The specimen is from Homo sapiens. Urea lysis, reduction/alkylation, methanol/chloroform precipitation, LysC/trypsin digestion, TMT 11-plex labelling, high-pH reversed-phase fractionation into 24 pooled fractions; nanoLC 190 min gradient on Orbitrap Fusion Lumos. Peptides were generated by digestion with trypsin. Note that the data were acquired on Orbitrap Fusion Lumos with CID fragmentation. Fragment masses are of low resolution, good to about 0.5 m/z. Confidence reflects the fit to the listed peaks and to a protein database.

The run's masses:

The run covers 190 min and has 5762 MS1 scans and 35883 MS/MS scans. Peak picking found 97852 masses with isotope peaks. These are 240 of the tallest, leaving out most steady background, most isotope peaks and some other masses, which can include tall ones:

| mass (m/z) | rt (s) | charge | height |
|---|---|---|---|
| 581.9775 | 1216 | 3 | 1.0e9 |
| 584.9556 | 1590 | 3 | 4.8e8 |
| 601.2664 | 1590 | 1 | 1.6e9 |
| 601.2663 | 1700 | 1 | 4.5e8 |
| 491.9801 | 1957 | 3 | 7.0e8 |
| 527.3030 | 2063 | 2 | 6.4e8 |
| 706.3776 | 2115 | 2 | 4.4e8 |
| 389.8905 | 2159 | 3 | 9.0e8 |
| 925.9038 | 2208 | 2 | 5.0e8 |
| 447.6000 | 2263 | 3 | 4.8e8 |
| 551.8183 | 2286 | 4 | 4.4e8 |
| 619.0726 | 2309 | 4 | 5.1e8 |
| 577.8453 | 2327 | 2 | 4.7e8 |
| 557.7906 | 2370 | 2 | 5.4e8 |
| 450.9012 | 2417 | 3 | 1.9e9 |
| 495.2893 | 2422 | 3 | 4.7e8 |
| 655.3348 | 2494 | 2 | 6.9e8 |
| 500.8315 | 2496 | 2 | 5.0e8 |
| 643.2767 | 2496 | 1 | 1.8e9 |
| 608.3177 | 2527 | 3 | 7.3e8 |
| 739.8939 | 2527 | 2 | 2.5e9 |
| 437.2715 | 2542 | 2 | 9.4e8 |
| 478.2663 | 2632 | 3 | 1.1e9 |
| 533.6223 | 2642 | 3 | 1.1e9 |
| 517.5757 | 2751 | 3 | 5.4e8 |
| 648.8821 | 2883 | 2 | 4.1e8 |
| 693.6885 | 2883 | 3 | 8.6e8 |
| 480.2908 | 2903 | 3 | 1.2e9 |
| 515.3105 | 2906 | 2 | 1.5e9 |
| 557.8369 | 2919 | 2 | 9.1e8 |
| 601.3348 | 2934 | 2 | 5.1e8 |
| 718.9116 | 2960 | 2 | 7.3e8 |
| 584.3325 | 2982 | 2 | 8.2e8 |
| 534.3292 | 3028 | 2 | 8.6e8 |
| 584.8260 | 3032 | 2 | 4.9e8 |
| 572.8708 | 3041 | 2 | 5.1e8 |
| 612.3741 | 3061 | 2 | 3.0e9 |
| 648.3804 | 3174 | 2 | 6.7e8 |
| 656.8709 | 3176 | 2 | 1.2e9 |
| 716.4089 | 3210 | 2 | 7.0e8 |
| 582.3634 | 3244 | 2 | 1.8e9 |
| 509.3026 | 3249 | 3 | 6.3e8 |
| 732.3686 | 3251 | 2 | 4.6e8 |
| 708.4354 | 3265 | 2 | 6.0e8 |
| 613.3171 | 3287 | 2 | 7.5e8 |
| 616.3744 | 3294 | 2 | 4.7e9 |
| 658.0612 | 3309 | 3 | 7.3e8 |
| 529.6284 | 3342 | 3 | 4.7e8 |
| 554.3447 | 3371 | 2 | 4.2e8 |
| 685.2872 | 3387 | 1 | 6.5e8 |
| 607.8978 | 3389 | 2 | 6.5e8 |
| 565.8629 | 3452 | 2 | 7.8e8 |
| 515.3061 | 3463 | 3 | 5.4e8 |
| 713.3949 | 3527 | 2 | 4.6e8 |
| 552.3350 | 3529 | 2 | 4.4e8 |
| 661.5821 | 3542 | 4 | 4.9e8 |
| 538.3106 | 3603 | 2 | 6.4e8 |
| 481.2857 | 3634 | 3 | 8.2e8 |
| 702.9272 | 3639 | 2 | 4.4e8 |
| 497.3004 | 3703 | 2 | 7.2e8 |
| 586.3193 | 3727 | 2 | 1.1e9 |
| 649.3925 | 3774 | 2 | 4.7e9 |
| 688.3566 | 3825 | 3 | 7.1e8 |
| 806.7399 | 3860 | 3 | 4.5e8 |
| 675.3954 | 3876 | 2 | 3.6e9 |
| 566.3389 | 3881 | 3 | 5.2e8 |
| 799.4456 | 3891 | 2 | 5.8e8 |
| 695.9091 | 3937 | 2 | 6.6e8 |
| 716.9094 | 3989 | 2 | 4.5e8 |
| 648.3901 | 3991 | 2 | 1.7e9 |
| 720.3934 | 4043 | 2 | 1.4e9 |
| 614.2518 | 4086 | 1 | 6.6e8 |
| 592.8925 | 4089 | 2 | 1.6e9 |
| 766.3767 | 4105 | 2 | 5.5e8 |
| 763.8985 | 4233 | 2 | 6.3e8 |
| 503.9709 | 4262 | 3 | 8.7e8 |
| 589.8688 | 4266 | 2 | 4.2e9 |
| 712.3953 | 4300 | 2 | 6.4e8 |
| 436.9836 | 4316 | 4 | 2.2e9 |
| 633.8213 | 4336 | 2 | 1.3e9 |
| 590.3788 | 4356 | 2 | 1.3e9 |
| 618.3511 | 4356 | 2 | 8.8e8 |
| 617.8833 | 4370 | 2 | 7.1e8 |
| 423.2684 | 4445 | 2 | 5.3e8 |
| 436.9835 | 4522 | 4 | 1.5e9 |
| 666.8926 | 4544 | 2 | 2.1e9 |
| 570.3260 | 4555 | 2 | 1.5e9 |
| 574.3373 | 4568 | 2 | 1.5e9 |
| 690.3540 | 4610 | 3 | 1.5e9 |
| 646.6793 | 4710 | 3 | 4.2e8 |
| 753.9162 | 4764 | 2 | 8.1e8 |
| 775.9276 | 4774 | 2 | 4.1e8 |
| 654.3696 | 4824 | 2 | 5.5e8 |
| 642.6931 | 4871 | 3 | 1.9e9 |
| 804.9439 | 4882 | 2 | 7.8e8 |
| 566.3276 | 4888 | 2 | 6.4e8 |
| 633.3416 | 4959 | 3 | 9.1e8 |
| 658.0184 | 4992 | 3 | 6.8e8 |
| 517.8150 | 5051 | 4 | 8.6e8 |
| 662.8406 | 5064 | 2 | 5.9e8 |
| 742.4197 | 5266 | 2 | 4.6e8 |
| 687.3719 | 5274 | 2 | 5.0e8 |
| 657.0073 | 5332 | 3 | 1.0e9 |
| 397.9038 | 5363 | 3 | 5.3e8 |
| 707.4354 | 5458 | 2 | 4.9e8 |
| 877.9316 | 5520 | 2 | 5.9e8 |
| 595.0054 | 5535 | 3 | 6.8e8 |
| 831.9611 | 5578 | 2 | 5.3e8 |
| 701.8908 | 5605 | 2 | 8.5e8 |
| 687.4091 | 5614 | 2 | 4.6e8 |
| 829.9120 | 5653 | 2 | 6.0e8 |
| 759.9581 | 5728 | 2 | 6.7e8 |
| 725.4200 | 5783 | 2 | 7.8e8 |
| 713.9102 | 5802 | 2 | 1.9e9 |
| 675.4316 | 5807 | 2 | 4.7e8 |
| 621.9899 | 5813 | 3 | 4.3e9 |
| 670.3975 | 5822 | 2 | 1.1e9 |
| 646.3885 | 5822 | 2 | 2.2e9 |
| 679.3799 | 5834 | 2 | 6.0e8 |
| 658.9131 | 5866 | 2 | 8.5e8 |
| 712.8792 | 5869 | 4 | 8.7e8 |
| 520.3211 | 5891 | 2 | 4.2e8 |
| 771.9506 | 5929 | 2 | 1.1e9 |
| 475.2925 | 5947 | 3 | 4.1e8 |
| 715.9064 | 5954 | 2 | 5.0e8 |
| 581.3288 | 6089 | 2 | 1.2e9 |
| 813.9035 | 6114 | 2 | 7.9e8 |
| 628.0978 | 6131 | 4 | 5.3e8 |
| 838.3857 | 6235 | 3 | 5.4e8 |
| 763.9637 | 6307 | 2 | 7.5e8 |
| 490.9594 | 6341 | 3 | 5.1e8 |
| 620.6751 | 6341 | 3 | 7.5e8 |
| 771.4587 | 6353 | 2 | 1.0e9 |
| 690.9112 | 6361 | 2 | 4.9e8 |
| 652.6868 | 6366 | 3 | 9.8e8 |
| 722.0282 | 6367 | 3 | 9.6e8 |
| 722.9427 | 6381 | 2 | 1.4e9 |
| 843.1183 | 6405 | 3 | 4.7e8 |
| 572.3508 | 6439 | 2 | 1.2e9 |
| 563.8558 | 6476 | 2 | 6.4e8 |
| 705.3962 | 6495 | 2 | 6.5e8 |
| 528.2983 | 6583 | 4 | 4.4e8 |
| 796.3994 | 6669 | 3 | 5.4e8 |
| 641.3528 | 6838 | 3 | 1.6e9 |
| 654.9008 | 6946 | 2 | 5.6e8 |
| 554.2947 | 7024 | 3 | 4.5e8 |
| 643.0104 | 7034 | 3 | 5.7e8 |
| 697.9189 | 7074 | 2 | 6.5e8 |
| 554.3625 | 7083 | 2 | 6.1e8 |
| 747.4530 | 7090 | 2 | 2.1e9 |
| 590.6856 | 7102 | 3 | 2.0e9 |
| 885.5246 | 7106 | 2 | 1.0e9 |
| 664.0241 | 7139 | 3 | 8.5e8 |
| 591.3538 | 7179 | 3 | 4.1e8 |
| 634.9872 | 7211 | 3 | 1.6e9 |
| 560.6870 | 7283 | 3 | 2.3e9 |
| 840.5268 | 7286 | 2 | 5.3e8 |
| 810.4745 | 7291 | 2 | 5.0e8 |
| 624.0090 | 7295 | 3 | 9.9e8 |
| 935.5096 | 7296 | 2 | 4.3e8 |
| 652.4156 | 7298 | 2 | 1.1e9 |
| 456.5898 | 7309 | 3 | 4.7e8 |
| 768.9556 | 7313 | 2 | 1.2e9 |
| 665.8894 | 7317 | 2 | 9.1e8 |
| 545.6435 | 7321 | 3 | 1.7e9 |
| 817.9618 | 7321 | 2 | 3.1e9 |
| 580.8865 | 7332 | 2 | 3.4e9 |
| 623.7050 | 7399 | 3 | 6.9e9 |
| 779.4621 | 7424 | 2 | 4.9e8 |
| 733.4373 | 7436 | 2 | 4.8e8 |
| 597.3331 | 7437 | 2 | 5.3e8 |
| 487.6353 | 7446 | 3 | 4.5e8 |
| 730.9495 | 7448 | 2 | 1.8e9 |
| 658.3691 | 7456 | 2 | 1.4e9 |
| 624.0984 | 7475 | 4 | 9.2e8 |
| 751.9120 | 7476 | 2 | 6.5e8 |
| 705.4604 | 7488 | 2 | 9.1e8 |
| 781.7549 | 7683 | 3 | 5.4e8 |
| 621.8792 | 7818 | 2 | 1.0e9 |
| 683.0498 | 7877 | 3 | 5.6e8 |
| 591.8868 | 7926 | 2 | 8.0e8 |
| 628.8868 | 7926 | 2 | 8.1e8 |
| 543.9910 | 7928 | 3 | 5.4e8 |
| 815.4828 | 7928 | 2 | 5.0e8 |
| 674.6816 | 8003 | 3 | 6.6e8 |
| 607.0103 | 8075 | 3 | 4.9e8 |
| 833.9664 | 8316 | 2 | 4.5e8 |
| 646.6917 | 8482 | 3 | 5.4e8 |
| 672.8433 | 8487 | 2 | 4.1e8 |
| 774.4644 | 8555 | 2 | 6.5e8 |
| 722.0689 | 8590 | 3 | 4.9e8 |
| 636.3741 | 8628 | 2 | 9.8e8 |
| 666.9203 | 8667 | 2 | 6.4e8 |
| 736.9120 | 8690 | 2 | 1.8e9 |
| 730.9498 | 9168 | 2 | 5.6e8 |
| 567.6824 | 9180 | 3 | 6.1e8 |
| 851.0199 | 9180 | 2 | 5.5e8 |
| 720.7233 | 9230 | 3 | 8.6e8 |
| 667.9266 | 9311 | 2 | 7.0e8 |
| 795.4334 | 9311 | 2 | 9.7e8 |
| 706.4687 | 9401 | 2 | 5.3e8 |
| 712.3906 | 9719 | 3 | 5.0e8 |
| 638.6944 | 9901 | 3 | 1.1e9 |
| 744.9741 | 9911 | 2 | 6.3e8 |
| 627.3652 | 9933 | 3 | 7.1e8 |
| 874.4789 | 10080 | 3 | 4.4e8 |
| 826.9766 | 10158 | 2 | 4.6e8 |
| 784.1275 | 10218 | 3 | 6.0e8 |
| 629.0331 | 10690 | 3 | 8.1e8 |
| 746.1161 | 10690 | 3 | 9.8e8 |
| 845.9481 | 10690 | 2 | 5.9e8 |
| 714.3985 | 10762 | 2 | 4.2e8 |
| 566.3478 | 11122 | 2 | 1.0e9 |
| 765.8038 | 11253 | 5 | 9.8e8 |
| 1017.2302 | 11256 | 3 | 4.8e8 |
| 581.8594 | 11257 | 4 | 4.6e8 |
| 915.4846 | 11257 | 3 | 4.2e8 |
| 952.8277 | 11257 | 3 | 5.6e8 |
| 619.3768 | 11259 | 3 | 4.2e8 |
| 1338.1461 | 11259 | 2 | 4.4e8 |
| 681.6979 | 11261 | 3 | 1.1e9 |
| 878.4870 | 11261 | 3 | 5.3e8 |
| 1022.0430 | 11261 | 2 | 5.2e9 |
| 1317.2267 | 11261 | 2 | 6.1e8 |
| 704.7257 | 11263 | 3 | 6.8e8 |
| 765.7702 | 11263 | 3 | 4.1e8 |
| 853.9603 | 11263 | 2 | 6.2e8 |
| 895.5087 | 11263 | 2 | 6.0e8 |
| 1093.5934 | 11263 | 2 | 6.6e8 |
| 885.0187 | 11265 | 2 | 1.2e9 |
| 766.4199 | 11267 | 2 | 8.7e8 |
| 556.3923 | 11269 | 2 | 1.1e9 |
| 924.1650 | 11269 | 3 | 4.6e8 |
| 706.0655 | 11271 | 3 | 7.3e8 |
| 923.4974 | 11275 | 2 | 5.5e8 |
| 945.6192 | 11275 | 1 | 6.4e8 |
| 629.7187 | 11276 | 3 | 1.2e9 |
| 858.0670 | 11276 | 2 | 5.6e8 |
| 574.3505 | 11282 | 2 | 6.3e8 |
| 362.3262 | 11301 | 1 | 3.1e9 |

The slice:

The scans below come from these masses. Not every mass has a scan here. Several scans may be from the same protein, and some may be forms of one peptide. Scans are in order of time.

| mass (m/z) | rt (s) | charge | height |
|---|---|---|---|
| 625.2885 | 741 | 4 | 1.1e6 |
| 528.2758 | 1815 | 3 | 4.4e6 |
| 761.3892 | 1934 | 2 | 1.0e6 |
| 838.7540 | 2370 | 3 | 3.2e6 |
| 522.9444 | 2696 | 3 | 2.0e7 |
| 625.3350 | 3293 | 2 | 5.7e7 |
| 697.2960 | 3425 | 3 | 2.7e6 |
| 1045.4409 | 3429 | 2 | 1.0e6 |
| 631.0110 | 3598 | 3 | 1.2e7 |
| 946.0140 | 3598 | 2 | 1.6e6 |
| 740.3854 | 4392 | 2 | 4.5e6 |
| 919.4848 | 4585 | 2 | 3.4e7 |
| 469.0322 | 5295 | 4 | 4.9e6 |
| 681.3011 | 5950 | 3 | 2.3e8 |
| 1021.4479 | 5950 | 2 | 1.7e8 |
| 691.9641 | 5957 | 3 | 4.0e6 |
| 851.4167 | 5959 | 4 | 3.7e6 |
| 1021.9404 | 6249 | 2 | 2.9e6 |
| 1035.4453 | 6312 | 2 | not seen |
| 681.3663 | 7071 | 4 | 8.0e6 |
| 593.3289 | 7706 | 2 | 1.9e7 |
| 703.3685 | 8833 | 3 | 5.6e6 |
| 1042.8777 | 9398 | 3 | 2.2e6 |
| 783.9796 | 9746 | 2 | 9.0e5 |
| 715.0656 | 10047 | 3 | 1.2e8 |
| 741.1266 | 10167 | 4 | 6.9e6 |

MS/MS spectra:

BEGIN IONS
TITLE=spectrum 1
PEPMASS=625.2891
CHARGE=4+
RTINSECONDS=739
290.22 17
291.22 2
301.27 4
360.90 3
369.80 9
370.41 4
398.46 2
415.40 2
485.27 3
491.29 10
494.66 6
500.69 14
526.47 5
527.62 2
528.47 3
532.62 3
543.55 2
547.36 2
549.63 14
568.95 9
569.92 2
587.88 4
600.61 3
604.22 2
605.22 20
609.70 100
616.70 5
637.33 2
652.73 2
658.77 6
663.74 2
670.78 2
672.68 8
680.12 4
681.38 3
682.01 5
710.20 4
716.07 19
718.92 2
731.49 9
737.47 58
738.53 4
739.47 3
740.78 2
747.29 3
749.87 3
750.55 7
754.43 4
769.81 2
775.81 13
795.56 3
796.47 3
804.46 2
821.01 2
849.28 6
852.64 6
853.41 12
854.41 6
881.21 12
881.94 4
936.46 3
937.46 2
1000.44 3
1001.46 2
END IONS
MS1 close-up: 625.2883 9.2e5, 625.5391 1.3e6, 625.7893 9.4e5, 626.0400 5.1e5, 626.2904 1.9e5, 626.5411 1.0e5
Suggested sequence: APK(tmt)PDGPGGGPGGSHM(ox)GGNYGDDR (very strong)
Source protein: RNA-binding protein FUS (FUS, P35637)
Identified fragments: 290.22 = y2 | 853.41 = y8 | 1000.44 = y9 | 568.95 = y18^3 | 526.47 = b3 | 369.80 = b5^2 | 795.56 = b6 | 609.70 = b12^2 | 681.38 = b14^2 | 549.63 = b16^3 | 737.47 = b22^3 | 500.69 = b15^3 or y9^2 | 775.81 = y16^2 or b23^3 | 527.62 = b3+i | 854.41 = y8+i | 1001.46 = y9+i

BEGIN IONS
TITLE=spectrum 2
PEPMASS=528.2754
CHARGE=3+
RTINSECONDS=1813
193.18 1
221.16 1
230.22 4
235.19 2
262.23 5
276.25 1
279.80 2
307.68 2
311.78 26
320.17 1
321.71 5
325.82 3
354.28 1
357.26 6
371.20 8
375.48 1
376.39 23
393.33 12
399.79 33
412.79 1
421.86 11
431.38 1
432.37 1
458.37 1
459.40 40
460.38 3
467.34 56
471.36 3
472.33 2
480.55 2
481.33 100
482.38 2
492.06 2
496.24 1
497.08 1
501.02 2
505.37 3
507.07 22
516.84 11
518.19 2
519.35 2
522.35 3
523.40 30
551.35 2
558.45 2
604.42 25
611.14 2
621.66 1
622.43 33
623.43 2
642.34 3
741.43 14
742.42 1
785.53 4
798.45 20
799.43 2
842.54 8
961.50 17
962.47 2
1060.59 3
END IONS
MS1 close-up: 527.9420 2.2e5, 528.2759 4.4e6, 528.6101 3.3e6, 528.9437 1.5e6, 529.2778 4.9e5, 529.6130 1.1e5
Suggested sequence: (tmt)-HDC(cam)VGYVM(ox)K(tmt) (very strong)
Source protein: Ubiquitin carboxyl-terminal hydrolase 11 (USP11, P51784)
Identified fragments: 376.39 = y1 | 523.40 = y2 | 262.23 = y2^2 | 622.43 = y3 | 311.78 = y3^2 | 785.53 = y4 | 393.33 = y4^2 | 842.54 = y5 | 421.86 = y5^2 | 471.36 = y6^2 | 551.35 = y7^2 | 642.34 = b3 | 321.71 = b3^2 | 741.43 = b4 | 371.20 = b4^2 | 798.45 = b5 | 399.79 = b5^2 | 961.50 = b6 | 481.33 = b6^2 | 1060.59 = b7 | 505.37 = y2-H2O | 604.42 = b8^2 or y3-H2O | 623.43 = y3+i | 742.42 = b4+i | 799.43 = b5+i | 962.47 = b6+i

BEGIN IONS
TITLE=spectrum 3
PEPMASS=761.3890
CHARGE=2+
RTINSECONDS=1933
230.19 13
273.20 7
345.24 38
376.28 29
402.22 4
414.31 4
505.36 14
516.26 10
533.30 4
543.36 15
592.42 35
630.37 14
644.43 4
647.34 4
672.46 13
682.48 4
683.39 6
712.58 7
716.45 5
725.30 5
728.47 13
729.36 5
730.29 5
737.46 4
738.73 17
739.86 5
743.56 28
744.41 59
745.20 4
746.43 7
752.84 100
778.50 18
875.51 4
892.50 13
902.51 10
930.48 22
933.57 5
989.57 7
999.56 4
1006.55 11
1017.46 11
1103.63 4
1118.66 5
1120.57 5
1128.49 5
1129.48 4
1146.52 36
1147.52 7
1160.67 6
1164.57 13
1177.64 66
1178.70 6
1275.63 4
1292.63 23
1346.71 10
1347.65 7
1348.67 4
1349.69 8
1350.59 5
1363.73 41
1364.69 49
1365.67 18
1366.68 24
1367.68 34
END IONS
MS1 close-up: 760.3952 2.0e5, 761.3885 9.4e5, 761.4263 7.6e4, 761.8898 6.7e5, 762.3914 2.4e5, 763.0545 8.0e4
Suggested sequence: (tmt)-N(deam)GNNNWSEK(tmt) (very strong)
Source protein: RecQ-mediated genome instability protein 1 (RMI1, Q9H9A7)
Identified fragments: 376.28 = y1 | 505.36 = y2 | 592.42 = y3 | 778.50 = y4 | 892.50 = y5 | 1006.55 = y6 | 1120.57 = y7 | 1177.64 = y8 | 345.24 = b1 | 402.22 = b2 | 516.26 = b3 | 630.37 = b4 | 744.41 = b5 | 930.48 = b6 | 1017.46 = b7 | 1146.52 = b8 | 875.51 = y5-NH3 | 1103.63 = y7-NH3 | 1160.67 = y8-NH3 | 999.56 = b7-H2O | 1128.49 = b8-H2O | 716.45 = a5 | 902.51 = a6 | 752.84 = p-H2O^2 | 1147.52 = b8+i | 1178.70 = y8+i

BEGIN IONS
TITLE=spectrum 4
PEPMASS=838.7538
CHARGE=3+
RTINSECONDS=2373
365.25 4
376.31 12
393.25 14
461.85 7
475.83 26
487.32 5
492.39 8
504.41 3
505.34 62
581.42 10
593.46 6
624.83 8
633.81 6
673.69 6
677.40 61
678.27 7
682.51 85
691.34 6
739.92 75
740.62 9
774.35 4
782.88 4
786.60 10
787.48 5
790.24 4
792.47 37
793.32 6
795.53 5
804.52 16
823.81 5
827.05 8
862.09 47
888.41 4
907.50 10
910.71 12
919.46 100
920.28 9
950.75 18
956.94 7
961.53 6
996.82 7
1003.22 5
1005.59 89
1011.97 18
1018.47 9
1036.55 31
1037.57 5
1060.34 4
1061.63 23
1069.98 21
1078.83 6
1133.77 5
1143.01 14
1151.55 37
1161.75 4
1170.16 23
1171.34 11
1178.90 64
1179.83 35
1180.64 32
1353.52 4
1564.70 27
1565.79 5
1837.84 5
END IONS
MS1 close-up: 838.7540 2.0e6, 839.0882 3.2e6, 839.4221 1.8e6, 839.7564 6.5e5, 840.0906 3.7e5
Suggested sequence: (tmt)-YVTK(tmt)PNSDDEDDGDEK(tmt) (very strong)
Source protein: Ubiquitin carboxyl-terminal hydrolase 11 (USP11, P51784)
Identified fragments: 376.31 = y1 | 505.34 = y2 | 677.40 = y4 | 792.47 = y5 | 907.50 = y6 | 1036.55 = y7 | 1151.55 = y8 | 633.81 = y9^2 | 1353.52 = y10 | 1564.70 = y12 | 782.88 = y12^2 | 961.53 = y13^2 | 1011.97 = y14^2 | 393.25 = b1 | 492.39 = b2 | 593.46 = b3 | 950.75 = b4 | 475.83 = b4^2 | 1161.75 = b6 | 581.42 = b6^2 | 682.51 = b8^2 | 739.92 = b9^2 | 804.52 = b10^2 | 862.09 = b11^2 | 1837.84 = b12 | 919.46 = b12^2 | 1005.59 = b14^2 | 1069.98 = b15^2 | 487.32 = y2-H2O | 1018.47 = y7-H2O | 1003.22 = y14-H2O^2 | 795.53 = b10-H2O^2 | 910.71 = b12-H2O^2 | 365.25 = a1 | 1133.77 = a6 | 678.27 = y4+i | 793.32 = y5+i | 1037.57 = y7+i | 1565.79 = y12+i

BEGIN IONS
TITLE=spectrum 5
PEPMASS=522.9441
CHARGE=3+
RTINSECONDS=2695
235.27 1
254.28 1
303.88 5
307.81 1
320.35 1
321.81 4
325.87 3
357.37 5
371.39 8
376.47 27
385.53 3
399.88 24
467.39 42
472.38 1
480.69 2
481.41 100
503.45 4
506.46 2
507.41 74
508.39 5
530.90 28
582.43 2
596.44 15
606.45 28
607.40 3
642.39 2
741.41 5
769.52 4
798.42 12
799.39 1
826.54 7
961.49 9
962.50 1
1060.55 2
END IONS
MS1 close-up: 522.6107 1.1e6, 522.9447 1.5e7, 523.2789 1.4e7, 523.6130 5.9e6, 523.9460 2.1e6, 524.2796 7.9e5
Compared with scan 2, the neutral mass is about 15.99 Da lighter. Recurring here: scan 2's b4, b4^2, b5, b5^2, b6, b6^2, b7 and y1. Shifted by that mass, divided by the ion's charge: that scan's y2 to 507.41, y3 to 606.45, y3^2 to 303.88, y4 to 769.52, y4^2 to 385.53.
Suggested sequence: (tmt)-HDC(cam)VGYVMK(tmt) (very strong)
Source protein: Ubiquitin carboxyl-terminal hydrolase 11 (USP11, P51784)
Identified fragments: 376.47 = y1 | 507.41 = y2 | 606.45 = y3 | 303.88 = y3^2 | 769.52 = y4 | 385.53 = y4^2 | 826.54 = y5 | 642.39 = b3 | 321.81 = b3^2 | 741.41 = b4 | 371.39 = b4^2 | 798.42 = b5 | 399.88 = b5^2 | 961.49 = b6 | 481.41 = b6^2 | 1060.55 = b7 | 530.90 = b7^2 | 596.44 = b8^2 | 508.39 = y2+i | 607.40 = y3+i | 799.39 = b5+i | 962.50 = b6+i

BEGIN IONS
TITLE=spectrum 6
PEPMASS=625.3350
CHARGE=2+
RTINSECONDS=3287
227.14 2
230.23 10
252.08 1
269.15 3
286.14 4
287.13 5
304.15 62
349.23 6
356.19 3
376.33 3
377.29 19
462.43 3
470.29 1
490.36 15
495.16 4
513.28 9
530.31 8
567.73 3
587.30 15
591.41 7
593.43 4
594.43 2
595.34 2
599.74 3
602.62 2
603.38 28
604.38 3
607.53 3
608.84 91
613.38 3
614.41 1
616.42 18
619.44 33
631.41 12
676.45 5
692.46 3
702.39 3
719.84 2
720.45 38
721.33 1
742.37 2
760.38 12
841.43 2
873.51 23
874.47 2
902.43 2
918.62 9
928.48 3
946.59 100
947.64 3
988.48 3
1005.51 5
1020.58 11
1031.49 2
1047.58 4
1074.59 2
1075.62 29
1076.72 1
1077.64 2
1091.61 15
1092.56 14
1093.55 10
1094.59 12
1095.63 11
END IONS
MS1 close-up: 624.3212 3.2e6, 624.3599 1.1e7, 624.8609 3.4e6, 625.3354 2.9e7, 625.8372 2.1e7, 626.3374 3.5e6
Suggested sequence: (tmt)-FIETPEER (very strong)
Source protein: DNA-directed RNA polymerase III subunit RPC7 (POLR3G, O15318)
Identified fragments: 304.15 = y2 | 530.31 = y4 | 631.41 = y5 | 760.38 = y6 | 873.51 = y7 | 377.29 = b1 | 490.36 = b2 | 619.44 = b3 | 720.45 = b4 | 946.59 = b6 | 1075.62 = b7 | 286.14 = y2-H2O | 287.13 = y2-NH3 | 513.28 = y4-NH3 | 613.38 = y5-H2O | 742.37 = y6-H2O | 702.39 = b4-H2O | 928.48 = b6-H2O | 349.23 = a1 | 462.43 = a2 | 591.41 = a3 | 692.46 = a4 | 1047.58 = a7 | 616.42 = p-H2O^2 | 721.33 = b4+i | 874.47 = y7+i | 947.64 = b6+i | 1076.72 = b7+i

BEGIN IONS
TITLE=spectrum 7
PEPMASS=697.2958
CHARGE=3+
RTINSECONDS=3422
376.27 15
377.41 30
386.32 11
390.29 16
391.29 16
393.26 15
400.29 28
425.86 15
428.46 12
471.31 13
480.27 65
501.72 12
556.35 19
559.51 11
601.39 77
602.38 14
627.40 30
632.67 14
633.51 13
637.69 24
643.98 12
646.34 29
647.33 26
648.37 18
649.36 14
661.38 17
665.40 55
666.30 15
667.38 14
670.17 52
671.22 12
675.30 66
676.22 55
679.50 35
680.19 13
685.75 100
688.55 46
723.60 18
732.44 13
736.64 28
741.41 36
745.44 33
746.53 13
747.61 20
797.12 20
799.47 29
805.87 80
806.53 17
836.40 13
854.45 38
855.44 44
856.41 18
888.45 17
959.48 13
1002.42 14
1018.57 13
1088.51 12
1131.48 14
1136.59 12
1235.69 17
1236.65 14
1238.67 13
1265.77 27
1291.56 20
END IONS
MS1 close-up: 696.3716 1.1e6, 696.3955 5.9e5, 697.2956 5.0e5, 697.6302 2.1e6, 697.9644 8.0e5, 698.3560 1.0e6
Suggested sequence: (tmt)-C(cam)PNPTC(cam)ENM(ox)NFSW(diox)R (strong)
Source protein: RNA-binding protein FUS (FUS, P35637)
Identified fragments: 393.26 = y2 | 480.27 = y3 | 627.40 = y4 | 741.41 = y5 | 888.45 = y6 | 1002.42 = y7 | 501.72 = y7^2 | 1131.48 = y8 | 1291.56 = y9 | 646.34 = y9^2 | 745.44 = y11^2 | 390.29 = b1 | 601.39 = b3 | 799.47 = b5 | 959.48 = b6 | 1088.51 = b7 | 675.30 = b9^2 | 732.44 = b10^2 | 805.87 = b11^2 | 376.27 = y2-NH3 | 797.12 = b11-H2O^2 | 602.38 = b3+i

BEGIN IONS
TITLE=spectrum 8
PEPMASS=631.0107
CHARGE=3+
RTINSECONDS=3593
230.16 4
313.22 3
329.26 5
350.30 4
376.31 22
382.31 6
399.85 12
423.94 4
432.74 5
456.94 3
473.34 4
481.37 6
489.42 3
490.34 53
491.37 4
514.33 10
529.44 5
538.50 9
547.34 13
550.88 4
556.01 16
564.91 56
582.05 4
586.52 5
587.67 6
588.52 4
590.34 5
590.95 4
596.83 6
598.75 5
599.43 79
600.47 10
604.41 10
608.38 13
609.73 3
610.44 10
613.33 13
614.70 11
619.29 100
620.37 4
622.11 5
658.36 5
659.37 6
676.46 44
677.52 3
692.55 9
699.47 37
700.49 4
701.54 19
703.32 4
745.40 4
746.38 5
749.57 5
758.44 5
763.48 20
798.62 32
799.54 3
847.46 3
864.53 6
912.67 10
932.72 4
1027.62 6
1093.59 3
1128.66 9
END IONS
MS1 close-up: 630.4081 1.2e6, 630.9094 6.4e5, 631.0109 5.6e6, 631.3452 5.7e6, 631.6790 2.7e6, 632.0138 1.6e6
Suggested sequence: (tmt)-AVEAVVNDTSGENK(tmt) (very strong)
Source protein: HEAT repeat-containing protein 5B (HEATR5B, Q9P2D3)
Identified fragments: 376.31 = y1 | 490.34 = y2 | 619.29 = y3 | 676.46 = y4 | 763.48 = y5 | 864.53 = y6 | 432.74 = y6^2 | 1093.59 = y8 | 547.34 = y8^2 | 596.83 = y9^2 | 529.44 = b3 | 699.47 = b5 | 798.62 = b6 | 399.85 = b6^2 | 912.67 = b7 | 456.94 = b7^2 | 1027.62 = b8 | 514.33 = b8^2 | 1128.66 = b9 | 564.91 = b9^2 | 608.38 = b10^2 | 701.54 = b12^2 | 758.44 = b13^2 | 473.34 = y2-NH3 | 659.37 = y4-NH3 | 847.46 = y6-NH3 | 538.50 = y8-H2O^2 | 556.01 = b9-H2O^2 | 599.43 = b10-H2O^2 | 692.55 = b12-H2O^2 | 491.37 = y2+i | 620.37 = y3+i | 677.52 = y4+i | 700.49 = b5+i | 799.54 = b6+i

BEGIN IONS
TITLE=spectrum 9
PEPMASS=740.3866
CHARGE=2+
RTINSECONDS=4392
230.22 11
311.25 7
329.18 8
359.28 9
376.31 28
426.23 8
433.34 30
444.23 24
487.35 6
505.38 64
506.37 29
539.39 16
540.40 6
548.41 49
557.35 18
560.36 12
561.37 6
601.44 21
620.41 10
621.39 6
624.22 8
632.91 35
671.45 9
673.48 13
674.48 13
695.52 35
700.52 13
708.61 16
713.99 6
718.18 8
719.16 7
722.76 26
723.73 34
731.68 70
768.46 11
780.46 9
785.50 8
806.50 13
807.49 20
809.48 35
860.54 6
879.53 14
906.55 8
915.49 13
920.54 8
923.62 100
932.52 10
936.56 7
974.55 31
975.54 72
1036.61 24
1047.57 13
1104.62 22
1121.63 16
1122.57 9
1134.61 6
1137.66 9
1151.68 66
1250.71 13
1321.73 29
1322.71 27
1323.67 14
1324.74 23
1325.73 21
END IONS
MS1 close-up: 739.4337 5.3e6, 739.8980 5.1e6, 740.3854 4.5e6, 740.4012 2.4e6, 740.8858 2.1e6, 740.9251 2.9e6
Suggested sequence: NTIDINNFDGK(tmt) (very strong)
Source protein: TATA-binding protein-associated factor 172 (BTAF1, O14981)
Identified fragments: 376.31 = y1 | 433.34 = y2 | 548.41 = y3 | 695.52 = y4 | 809.48 = y5 | 923.62 = y6 | 1036.61 = y7 | 1151.68 = y8 | 632.91 = y9^2 | 329.18 = b3 | 444.23 = b4 | 557.35 = b5 | 671.45 = b6 | 785.50 = b7 | 932.52 = b8 | 1047.57 = b9 | 1104.62 = b10 | 359.28 = y1-NH3 | 906.55 = y6-NH3 | 1134.61 = y8-NH3 | 311.25 = b3-H2O | 426.23 = b4-H2O | 539.39 = b5-H2O | 768.46 = b7-NH3 | 915.49 = b8-NH3 | 731.68 = p-H2O^2

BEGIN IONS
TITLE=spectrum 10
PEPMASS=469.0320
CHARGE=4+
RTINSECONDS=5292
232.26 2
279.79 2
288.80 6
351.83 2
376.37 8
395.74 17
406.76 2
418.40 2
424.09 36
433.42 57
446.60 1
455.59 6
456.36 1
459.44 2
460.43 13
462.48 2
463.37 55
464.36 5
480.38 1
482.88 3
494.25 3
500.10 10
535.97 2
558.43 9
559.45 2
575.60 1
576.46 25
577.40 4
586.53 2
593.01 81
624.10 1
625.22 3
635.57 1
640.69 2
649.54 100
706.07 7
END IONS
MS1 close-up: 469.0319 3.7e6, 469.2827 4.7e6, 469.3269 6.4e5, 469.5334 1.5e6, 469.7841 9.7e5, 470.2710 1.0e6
Suggested sequence: (tmt)-LHPHELNNLLSK(tmt) (very strong)
Source protein: TATA-binding protein-associated factor 172 (BTAF1, O14981)
Identified fragments: 376.37 = y1 | 463.37 = y2 | 232.26 = y2^2 | 576.46 = y3 | 288.80 = y3^2 | 593.01 = b8^2 | 395.74 = b8^3 | 706.07 = b10^2 | 500.10 = b11^3 | 558.43 = y3-H2O | 464.36 = y2+i

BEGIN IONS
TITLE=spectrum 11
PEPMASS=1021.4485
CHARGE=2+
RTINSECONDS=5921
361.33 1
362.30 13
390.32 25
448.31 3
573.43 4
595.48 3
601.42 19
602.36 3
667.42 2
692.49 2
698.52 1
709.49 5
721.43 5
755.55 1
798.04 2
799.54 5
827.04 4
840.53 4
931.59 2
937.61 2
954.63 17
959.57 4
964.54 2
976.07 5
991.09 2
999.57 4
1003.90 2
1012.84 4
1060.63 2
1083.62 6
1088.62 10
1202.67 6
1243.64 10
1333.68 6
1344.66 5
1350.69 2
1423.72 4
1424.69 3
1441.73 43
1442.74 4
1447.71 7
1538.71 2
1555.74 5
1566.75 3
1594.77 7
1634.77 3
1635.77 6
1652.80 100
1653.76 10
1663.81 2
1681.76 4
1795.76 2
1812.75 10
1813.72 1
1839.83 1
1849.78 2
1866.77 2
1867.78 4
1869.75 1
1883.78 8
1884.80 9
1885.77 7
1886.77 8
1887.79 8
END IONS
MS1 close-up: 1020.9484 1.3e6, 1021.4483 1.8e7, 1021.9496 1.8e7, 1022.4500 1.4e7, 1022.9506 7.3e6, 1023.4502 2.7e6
Compared with scan 7, the neutral mass is about 47.98 Da lighter. Recurring here: that scan's b1, b3, b5, b6 and b7. Shifted by that mass, divided by the ion's charge: scan 7's y6 to 840.53, y7 to 954.63, y8 to 1083.62, y9 to 1243.64, y11^2 to 721.43.
Suggested sequence: (tmt)-C(cam)PNPTC(cam)ENMNFSWR (very strong)
Source protein: RNA-binding protein FUS (FUS, P35637)
Identified fragments: 361.33 = y2 | 448.31 = y3 | 595.48 = y4 | 709.49 = y5 | 840.53 = y6 | 954.63 = y7 | 1083.62 = y8 | 1243.64 = y9 | 1344.66 = y10 | 1441.73 = y11 | 721.43 = y11^2 | 1555.74 = y12 | 1652.80 = y13 | 827.04 = y13^2 | 390.32 = b1 | 601.42 = b3 | 698.52 = b4 | 799.54 = b5 | 959.57 = b6 | 1088.62 = b7 | 1202.67 = b8 | 1333.68 = b9 | 1447.71 = b10 | 1594.77 = b11 | 1681.76 = b12 | 1867.78 = b13 | 692.49 = y5-NH3 | 937.61 = y7-NH3 | 1423.72 = y11-H2O | 1538.71 = y12-NH3 | 1634.77 = y13-H2O | 1635.77 = y13-NH3 | 1663.81 = b12-H2O | 1849.78 = b13-H2O | 362.30 = a1 | 573.43 = a3 | 931.59 = a6 | 1566.75 = a11 | 602.36 = b3+i | 1442.74 = y11+i | 1653.76 = y13+i

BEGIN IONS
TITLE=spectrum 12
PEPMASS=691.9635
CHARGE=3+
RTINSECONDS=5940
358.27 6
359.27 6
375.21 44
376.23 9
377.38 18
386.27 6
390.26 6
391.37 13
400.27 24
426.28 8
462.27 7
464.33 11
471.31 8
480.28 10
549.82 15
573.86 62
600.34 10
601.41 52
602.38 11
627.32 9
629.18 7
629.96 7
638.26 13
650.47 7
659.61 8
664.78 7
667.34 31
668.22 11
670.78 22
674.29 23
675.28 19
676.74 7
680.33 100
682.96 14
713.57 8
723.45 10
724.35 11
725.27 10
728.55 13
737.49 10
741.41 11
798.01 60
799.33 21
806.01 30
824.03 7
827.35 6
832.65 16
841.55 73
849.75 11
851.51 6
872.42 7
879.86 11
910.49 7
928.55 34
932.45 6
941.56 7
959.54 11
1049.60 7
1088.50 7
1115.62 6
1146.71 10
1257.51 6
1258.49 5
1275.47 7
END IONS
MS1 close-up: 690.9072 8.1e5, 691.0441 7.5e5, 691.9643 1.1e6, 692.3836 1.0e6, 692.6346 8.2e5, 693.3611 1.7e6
Compared with scan 7, this peptide measures about 16.00 Da lighter. Recurring here: scan 7's b1, b3, b5, b6, b7, y3, y4 and y5. Moved by the same mass, divided by the ion's charge: scan 7's b9^2 to 667.34, b11^2 to 798.01, y6 to 872.42, y8 to 1115.62, y9 to 1275.47.
Suggested sequence: (tmt)-C(cam)PNPTC(cam)ENMNFSW(diox)R (strong)
Source protein: RNA-binding protein FUS (FUS, P35637)
Identified fragments: 480.28 = y3 | 627.32 = y4 | 741.41 = y5 | 872.42 = y6 | 1115.62 = y8 | 1275.47 = y9 | 638.26 = y9^2 | 737.49 = y11^2 | 390.26 = b1 | 601.41 = b3 | 799.33 = b5 | 400.27 = b5^2 | 959.54 = b6 | 1088.50 = b7 | 667.34 = b9^2 | 798.01 = b11^2 | 841.55 = b12^2 | 375.21 = y2-H2O | 462.27 = y3-H2O | 723.45 = y5-H2O | 1257.51 = y9-H2O | 724.35 = b10^2 or y5-NH3 | 376.23 = y2-H2O+i | 602.38 = b3+i

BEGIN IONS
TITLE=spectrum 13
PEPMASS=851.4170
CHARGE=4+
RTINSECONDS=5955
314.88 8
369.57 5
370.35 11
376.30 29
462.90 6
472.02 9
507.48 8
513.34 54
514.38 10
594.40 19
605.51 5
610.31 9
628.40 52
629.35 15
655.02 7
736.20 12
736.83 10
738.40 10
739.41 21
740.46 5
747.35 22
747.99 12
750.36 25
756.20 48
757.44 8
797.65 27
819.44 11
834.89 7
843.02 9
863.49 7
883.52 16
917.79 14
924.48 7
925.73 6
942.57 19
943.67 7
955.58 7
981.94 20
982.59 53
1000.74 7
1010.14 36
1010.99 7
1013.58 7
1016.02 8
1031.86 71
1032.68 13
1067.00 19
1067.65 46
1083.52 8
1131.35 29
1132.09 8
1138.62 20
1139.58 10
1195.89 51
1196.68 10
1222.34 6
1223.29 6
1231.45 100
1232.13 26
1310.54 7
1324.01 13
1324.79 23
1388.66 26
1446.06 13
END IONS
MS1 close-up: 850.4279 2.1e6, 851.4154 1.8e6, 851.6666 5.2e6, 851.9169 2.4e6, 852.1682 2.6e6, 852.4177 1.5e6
Suggested sequence: (tmt)-EYVELC(cam)DAAGRPDQEVAQEAWQN(deam)HK(tmt) (strong); alternatively (tmt)-EYVELC(cam)DAAGRPDQEVAQEAWQ(deam)NHK(tmt) (very weak)
Source protein: Ubiquitin carboxyl-terminal hydrolase 11 (USP11, P51784)
Identified fragments (best match): 376.30 = y1 | 513.34 = y2 | 628.40 = y3 | 314.88 = y3^2 | 942.57 = y5 | 472.02 = y5^2 | 1013.58 = y6 | 507.48 = y6^2 | 955.58 = y14^2 | 750.36 = b4 | 863.49 = b5 | 1138.62 = b7 | 747.35 = b11^2 | 917.79 = b14^2 | 981.94 = b15^2 | 1031.86 = b16^2 | 1067.00 = b17^2 | 1131.35 = b18^2 | 1195.89 = b19^2 | 1231.45 = b20^2 | 1324.01 = b21^2 | 1446.06 = b23^2 | 1010.14 = b24^3 | 610.31 = y3-H2O | 738.40 = y4-H2O | 739.41 = y4-NH3 | 924.48 = y5-H2O | 1222.34 = b20-H2O^2 | 756.20 = y18^3 or y4 | 514.38 = y2+i | 629.35 = y3+i | 740.46 = y4-NH3+i | 943.67 = y5+i | 1139.58 = b7+i

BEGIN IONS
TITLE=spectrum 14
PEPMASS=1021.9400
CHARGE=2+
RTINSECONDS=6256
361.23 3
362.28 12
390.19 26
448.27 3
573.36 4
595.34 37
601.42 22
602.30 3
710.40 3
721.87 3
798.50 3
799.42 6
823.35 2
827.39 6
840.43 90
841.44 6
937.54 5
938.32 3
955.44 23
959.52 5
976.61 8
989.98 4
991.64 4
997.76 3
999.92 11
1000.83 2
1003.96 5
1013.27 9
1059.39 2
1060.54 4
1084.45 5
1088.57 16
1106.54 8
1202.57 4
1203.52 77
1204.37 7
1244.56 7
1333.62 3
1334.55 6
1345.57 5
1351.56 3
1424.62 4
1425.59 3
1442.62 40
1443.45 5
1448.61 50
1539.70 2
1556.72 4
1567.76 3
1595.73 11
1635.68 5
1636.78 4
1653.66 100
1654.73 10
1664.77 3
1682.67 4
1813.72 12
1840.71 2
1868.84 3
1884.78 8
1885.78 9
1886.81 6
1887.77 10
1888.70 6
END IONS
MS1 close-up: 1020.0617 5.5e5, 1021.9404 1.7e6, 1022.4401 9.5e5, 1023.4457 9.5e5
Relative to scan 11, the neutral mass is about 0.98 Da heavier. Shared peaks include scan 11's b7, b8, b9, y2, y3, y4, y11^2 and y13^2.
Suggested sequence: (tmt)-C(cam)PNPTC(cam)ENMN(deam)FSWR (moderate); alternatively (tmt)-C(cam)PNPTC(cam)EN(deam)MNFSWR (very weak)
Source protein: RNA-binding protein FUS (FUS, P35637)
Identified fragments (best match): 361.23 = y2 | 448.27 = y3 | 595.34 = y4 | 710.40 = y5 | 841.44 = y6 | 955.44 = y7 | 1084.45 = y8 | 1244.56 = y9 | 1345.57 = y10 | 1442.62 = y11 | 721.87 = y11^2 | 1556.72 = y12 | 1653.66 = y13 | 827.39 = y13^2 | 390.19 = b1 | 601.42 = b3 | 799.42 = b5 | 959.52 = b6 | 1088.57 = b7 | 1202.57 = b8 | 1333.62 = b9 | 1448.61 = b10 | 1595.73 = b11 | 1682.67 = b12 | 1868.84 = b13 | 823.35 = y6-H2O | 937.54 = y7-H2O | 1424.62 = y11-H2O | 1539.70 = y12-NH3 | 1635.68 = y13-H2O | 1664.77 = b12-H2O | 362.28 = a1 | 573.36 = a3 | 1060.54 = a7 | 1567.76 = a11 | 1840.71 = a13 | 1013.27 = p-H2O^2 | 602.30 = b3+i | 1443.45 = y11+i | 1654.73 = y13+i

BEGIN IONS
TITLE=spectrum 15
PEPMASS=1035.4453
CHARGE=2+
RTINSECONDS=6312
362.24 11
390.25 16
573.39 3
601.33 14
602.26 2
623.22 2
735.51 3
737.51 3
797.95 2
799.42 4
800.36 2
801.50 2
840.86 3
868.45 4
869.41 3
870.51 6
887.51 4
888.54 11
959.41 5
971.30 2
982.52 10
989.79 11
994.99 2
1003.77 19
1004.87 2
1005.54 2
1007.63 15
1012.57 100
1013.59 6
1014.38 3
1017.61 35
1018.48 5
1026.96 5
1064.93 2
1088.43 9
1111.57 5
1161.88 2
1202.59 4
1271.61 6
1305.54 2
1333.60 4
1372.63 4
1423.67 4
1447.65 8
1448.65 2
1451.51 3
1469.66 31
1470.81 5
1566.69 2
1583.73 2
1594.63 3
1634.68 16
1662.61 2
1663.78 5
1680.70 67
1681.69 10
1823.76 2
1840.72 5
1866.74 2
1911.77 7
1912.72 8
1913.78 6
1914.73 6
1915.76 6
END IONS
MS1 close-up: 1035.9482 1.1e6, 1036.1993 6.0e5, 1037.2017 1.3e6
Relative to scan 11, the neutral mass is about 27.99 Da heavier. Recurring here: that scan's b3, b5, b6, b7, b8, b9, b10 and b11. Shifted by that mass: that scan's y4 to 623.22, y5 to 737.51, y6 to 868.45, y7 to 982.52, y8 to 1111.57.
Suggested sequence: (tmt)-C(cam)PNPTC(cam)ENMNFS(fo)WR (moderate)
Source protein: RNA-binding protein FUS (FUS, P35637), if the peptide is right
Identified fragments: 623.22 = y4 | 737.51 = y5 | 868.45 = y6 | 982.52 = y7 | 1111.57 = y8 | 1271.61 = y9 | 1372.63 = y10 | 1469.66 = y11 | 735.51 = y11^2 | 1583.73 = y12 | 1680.70 = y13 | 840.86 = y13^2 | 390.25 = b1 | 601.33 = b3 | 799.42 = b5 | 959.41 = b6 | 1088.43 = b7 | 1202.59 = b8 | 1333.60 = b9 | 1447.65 = b10 | 1594.63 = b11 | 1663.78 = y13-NH3 | 362.24 = a1 | 573.39 = a3 | 602.26 = b3+i | 800.36 = b5+i | 1448.65 = b10+i | 1470.81 = y11+i | 1681.69 = y13+i

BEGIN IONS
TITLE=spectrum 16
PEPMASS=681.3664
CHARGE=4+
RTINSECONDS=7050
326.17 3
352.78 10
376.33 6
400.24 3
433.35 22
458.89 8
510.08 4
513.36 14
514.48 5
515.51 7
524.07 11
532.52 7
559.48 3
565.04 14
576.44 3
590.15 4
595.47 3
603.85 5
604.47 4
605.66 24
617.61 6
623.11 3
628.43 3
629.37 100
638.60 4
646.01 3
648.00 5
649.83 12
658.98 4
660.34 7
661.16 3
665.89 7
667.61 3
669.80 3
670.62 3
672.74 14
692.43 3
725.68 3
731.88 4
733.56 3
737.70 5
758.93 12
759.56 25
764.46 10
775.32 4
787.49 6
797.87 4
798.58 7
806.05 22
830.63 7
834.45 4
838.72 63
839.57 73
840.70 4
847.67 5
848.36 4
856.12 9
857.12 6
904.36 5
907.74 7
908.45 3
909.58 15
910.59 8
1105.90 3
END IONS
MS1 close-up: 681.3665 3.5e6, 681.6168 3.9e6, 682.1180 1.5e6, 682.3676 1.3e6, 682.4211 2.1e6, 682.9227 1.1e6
Suggested sequence: (tmt)-GIIPLDAHC(cam)C(cam)VEVLPDRDGK(tmt) (very strong)
Source protein: Differentially expressed in FDCP 6 homolog (DEF6, Q9H4E7)
Identified fragments: 376.33 = y1 | 433.35 = y2 | 352.78 = y4^2 | 565.04 = y8^2 | 758.93 = y11^2 | 605.66 = y13^3 | 400.24 = b2 | 513.36 = b3 | 909.58 = b7 | 524.07 = b8^2 | 733.56 = b11^2 | 764.46 = b18^3 | 629.37 = y14^3 or y9^2 | 514.48 = b3+i | 910.59 = b7+i

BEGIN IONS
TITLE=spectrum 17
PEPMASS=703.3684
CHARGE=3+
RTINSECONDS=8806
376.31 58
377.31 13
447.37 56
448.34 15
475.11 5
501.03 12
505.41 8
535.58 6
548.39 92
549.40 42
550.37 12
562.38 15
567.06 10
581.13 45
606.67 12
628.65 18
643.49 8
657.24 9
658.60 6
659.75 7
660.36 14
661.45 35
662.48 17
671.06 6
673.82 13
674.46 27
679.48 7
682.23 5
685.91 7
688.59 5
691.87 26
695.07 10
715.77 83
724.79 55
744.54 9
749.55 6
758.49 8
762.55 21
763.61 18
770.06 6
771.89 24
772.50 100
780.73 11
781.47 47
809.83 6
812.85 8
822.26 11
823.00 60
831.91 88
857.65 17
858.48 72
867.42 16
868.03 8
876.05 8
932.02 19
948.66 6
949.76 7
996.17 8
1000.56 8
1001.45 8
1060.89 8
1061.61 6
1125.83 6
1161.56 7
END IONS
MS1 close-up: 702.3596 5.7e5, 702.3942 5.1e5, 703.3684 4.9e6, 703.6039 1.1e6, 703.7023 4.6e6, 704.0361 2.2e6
Suggested sequence: (tmt)-EHFDELC(cam)WTLTAK(tmt) (very strong)
Source protein: Differentially expressed in FDCP 6 homolog (DEF6, Q9H4E7)
Identified fragments: 376.31 = y1 | 447.37 = y2 | 548.39 = y3 | 661.45 = y4 | 762.55 = y5 | 948.66 = y6 | 475.11 = y6^2 | 758.49 = b4 | 1000.56 = b6 | 501.03 = b6^2 | 581.13 = b7^2 | 673.82 = b8^2 | 724.79 = b9^2 | 744.54 = y5-H2O | 771.89 = b10-H2O^2 | 643.49 = y4-H2O or b3 | 377.31 = y1+i | 448.34 = y2+i | 549.40 = y3+i | 662.48 = y4+i

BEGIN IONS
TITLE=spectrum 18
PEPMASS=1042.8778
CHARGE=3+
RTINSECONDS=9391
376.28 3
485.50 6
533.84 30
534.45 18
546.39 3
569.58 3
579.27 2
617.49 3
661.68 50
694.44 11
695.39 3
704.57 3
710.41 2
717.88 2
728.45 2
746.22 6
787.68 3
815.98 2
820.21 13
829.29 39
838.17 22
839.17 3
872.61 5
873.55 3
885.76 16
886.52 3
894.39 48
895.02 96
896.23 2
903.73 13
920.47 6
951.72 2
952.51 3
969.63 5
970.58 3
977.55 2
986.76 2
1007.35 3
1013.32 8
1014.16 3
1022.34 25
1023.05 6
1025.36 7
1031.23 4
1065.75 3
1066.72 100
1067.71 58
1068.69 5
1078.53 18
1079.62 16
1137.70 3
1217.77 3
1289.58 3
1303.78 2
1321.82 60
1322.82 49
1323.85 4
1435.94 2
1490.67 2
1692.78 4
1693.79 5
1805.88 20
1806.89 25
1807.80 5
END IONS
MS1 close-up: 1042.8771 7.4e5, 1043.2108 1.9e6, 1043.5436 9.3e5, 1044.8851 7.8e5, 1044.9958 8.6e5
Suggested sequence: (tmt)-WDYPEGTPNGGSTTLPSAPPPASAGLK(tmt) (very strong)
Source protein: Negative regulator of P-body association (NBDY, A0A0U1RRE5)
Identified fragments: 376.28 = y1 | 546.39 = y3 | 617.49 = y4 | 704.57 = y5 | 872.61 = y7 | 969.63 = y8 | 485.50 = y8^2 | 1066.72 = y9 | 533.84 = y9^2 | 1137.70 = y10 | 569.58 = y10^2 | 1321.82 = y12 | 661.68 = y12^2 | 717.88 = y13^2 | 1025.36 = y20^2 | 694.44 = b3 | 920.47 = b5 | 977.55 = b6 | 1078.53 = b7 | 1289.58 = b9 | 1490.67 = b12 | 1692.78 = b14 | 1805.88 = b15 | 903.73 = b15^2 | 1031.23 = b18^2 | 951.72 = y8-H2O | 1303.78 = y12-H2O | 838.17 = b14-H2O^2 | 894.39 = b15-H2O^2 | 1022.34 = b18-H2O^2 | 695.39 = b3+i | 873.55 = y7+i | 970.58 = y8+i | 1067.71 = y9+i | 1322.82 = y12+i | 1693.79 = b14+i | 1806.89 = b15+i

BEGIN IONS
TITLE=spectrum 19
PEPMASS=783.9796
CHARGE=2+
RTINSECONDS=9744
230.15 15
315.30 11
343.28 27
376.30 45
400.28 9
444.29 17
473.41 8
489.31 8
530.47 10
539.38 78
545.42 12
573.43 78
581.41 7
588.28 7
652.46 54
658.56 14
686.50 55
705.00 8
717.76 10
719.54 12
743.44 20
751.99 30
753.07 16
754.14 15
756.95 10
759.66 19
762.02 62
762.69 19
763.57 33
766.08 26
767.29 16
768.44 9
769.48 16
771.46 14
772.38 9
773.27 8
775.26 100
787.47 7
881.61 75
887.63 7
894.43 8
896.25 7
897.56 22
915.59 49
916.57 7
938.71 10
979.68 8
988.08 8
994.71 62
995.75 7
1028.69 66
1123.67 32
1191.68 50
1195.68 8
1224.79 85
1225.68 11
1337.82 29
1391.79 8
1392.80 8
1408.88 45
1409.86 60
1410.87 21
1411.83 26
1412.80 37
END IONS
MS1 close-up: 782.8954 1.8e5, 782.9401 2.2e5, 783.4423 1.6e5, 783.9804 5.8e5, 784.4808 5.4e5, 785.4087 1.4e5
Suggested sequence: (tmt)-LTELTQLYK(tmt) (very strong)
Source protein: Apolipoprotein L6 (APOL6, Q9BWW8)
Identified fragments: 376.30 = y1 | 539.38 = y2 | 652.46 = y3 | 881.61 = y5 | 994.71 = y6 | 1123.67 = y7 | 1224.79 = y8 | 343.28 = b1 | 444.29 = b2 | 573.43 = b3 | 686.50 = b4 | 787.47 = b5 | 915.59 = b6 | 1028.69 = b7 | 1191.68 = b8 | 769.48 = b5-H2O | 897.56 = b6-H2O | 315.30 = a1 | 545.42 = a3 | 887.63 = a6 | 775.26 = p-H2O^2 | 916.57 = b6+i | 995.75 = y6+i | 1225.68 = y8+i

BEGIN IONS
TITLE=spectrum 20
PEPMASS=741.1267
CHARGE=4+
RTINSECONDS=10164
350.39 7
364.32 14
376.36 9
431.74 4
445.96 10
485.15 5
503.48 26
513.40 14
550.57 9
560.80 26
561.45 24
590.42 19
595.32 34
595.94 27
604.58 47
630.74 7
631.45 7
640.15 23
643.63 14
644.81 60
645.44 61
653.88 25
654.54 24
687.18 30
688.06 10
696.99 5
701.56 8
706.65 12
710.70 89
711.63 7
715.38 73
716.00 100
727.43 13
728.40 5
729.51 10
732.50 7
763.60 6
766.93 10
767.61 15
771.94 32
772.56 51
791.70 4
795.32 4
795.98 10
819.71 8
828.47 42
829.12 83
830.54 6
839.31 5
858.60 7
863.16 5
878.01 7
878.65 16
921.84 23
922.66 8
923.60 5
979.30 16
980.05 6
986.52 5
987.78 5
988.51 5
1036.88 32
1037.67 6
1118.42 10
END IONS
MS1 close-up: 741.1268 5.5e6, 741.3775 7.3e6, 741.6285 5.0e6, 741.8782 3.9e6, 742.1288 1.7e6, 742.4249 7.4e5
Suggested sequence: (tmt)-SLC(cam)HYDDSVLLGSWLQETDHK(tmt) (very strong)
Source protein: HEAT repeat-containing protein 5B (HEATR5B, Q9P2D3)
Identified fragments: 376.36 = y1 | 513.40 = y2 | 729.51 = y4 | 858.60 = y5 | 986.52 = y6 | 550.57 = y7^2 | 643.63 = y8^2 | 687.18 = y9^2 | 715.38 = y10^2 | 771.94 = y11^2 | 828.47 = y12^2 | 878.01 = y13^2 | 921.84 = y14^2 | 979.30 = y15^2 | 1036.88 = y16^2 | 1118.42 = y17^2 | 590.42 = b3 | 727.43 = b4 | 364.32 = b4^2 | 445.96 = b5^2 | 503.48 = b6^2 | 560.80 = b7^2 | 604.58 = b8^2 | 653.88 = b9^2 | 710.70 = b10^2 | 766.93 = b11^2 | 795.32 = b12^2 | 728.40 = b4+i

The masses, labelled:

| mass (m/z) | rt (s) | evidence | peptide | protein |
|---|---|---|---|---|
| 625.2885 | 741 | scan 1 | APK(tmt)PDGPGGGPGGSHM(ox)GGNYGDDR | FUS |
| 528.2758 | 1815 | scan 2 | (tmt)-HDC(cam)VGYVM(ox)K(tmt) | USP11 |
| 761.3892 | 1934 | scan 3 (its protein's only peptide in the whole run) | (tmt)-N(deam)GNNNWSEK(tmt) | RMI1 (rests on one peptide) |
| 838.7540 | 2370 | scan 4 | (tmt)-YVTK(tmt)PNSDDEDDGDEK(tmt) | USP11 |
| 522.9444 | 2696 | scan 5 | (tmt)-HDC(cam)VGYVMK(tmt) | USP11 |
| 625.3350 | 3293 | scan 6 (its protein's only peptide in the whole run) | (tmt)-FIETPEER | POLR3G (rests on one peptide) |
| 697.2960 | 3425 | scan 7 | (tmt)-C(cam)PNPTC(cam)ENM(ox)NFSW(diox)R | FUS |
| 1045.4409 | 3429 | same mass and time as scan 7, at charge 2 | (tmt)-C(cam)PNPTC(cam)ENM(ox)NFSW(diox)R | FUS |
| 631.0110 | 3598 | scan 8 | (tmt)-AVEAVVNDTSGENK(tmt) | HEATR5B |
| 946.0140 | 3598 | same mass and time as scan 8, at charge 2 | (tmt)-AVEAVVNDTSGENK(tmt) | HEATR5B |
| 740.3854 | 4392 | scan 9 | NTIDINNFDGK(tmt) | BTAF1 |
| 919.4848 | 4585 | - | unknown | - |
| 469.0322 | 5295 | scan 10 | (tmt)-LHPHELNNLLSK(tmt) | BTAF1 |
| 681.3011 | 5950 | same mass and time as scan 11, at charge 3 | (tmt)-C(cam)PNPTC(cam)ENMNFSWR | FUS |
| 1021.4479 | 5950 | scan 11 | (tmt)-C(cam)PNPTC(cam)ENMNFSWR | FUS |
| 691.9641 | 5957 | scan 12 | (tmt)-C(cam)PNPTC(cam)ENMNFSW(diox)R | FUS |
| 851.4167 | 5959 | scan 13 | (tmt)-EYVELC(cam)DAAGRPDQEVAQEAWQN(deam)HK(tmt) (site uncertain) | USP11 |
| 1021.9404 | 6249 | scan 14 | (tmt)-C(cam)PNPTC(cam)ENMN(deam)FSWR (site uncertain) | FUS |
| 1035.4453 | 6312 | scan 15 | (tmt)-C(cam)PNPTC(cam)ENMNFS(fo)WR (uncertain) | FUS, if the peptide is right |
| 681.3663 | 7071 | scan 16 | (tmt)-GIIPLDAHC(cam)C(cam)VEVLPDRDGK(tmt) | DEF6 |
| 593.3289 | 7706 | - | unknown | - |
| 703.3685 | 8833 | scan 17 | (tmt)-EHFDELC(cam)WTLTAK(tmt) | DEF6 |
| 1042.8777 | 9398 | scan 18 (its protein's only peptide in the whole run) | (tmt)-WDYPEGTPNGGSTTLPSAPPPASAGLK(tmt) | NBDY (rests on one peptide) |
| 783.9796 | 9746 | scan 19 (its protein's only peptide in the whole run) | (tmt)-LTELTQLYK(tmt) | APOL6 (rests on one peptide) |
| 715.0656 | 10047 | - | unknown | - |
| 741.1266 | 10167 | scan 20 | (tmt)-SLC(cam)HYDDSVLLGSWLQETDHK(tmt) | HEATR5B |

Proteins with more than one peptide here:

- Scans 1, 7, 11, 12 and 14: 2 peptides of RNA-binding protein FUS (FUS, P35637). These scans cover residues 428-441 and 449-472 of its 526 residues. Scan 15 may belong here too.
- Scans 2, 4, 5 and 13: 3 peptides of Ubiquitin carboxyl-terminal hydrolase 11 (USP11, P51784). These scans cover residues 423-447, 642-657 and 767-775 of its 963 residues.
- Scans 8 and 20: 2 peptides of HEAT repeat-containing protein 5B (HEATR5B, Q9P2D3). These scans cover residues 391-404 and 716-736 of its 2071 residues.
- Scans 9 and 10: 2 peptides of TATA-binding protein-associated factor 172 (BTAF1, O14981). These scans cover residues 35-46 and 1059-1069 of its 1849 residues.
- Scans 16 and 17: 2 peptides of Differentially expressed in FDCP 6 homolog (DEF6, Q9H4E7). These scans cover residues 88-100 and 258-277 of its 631 residues.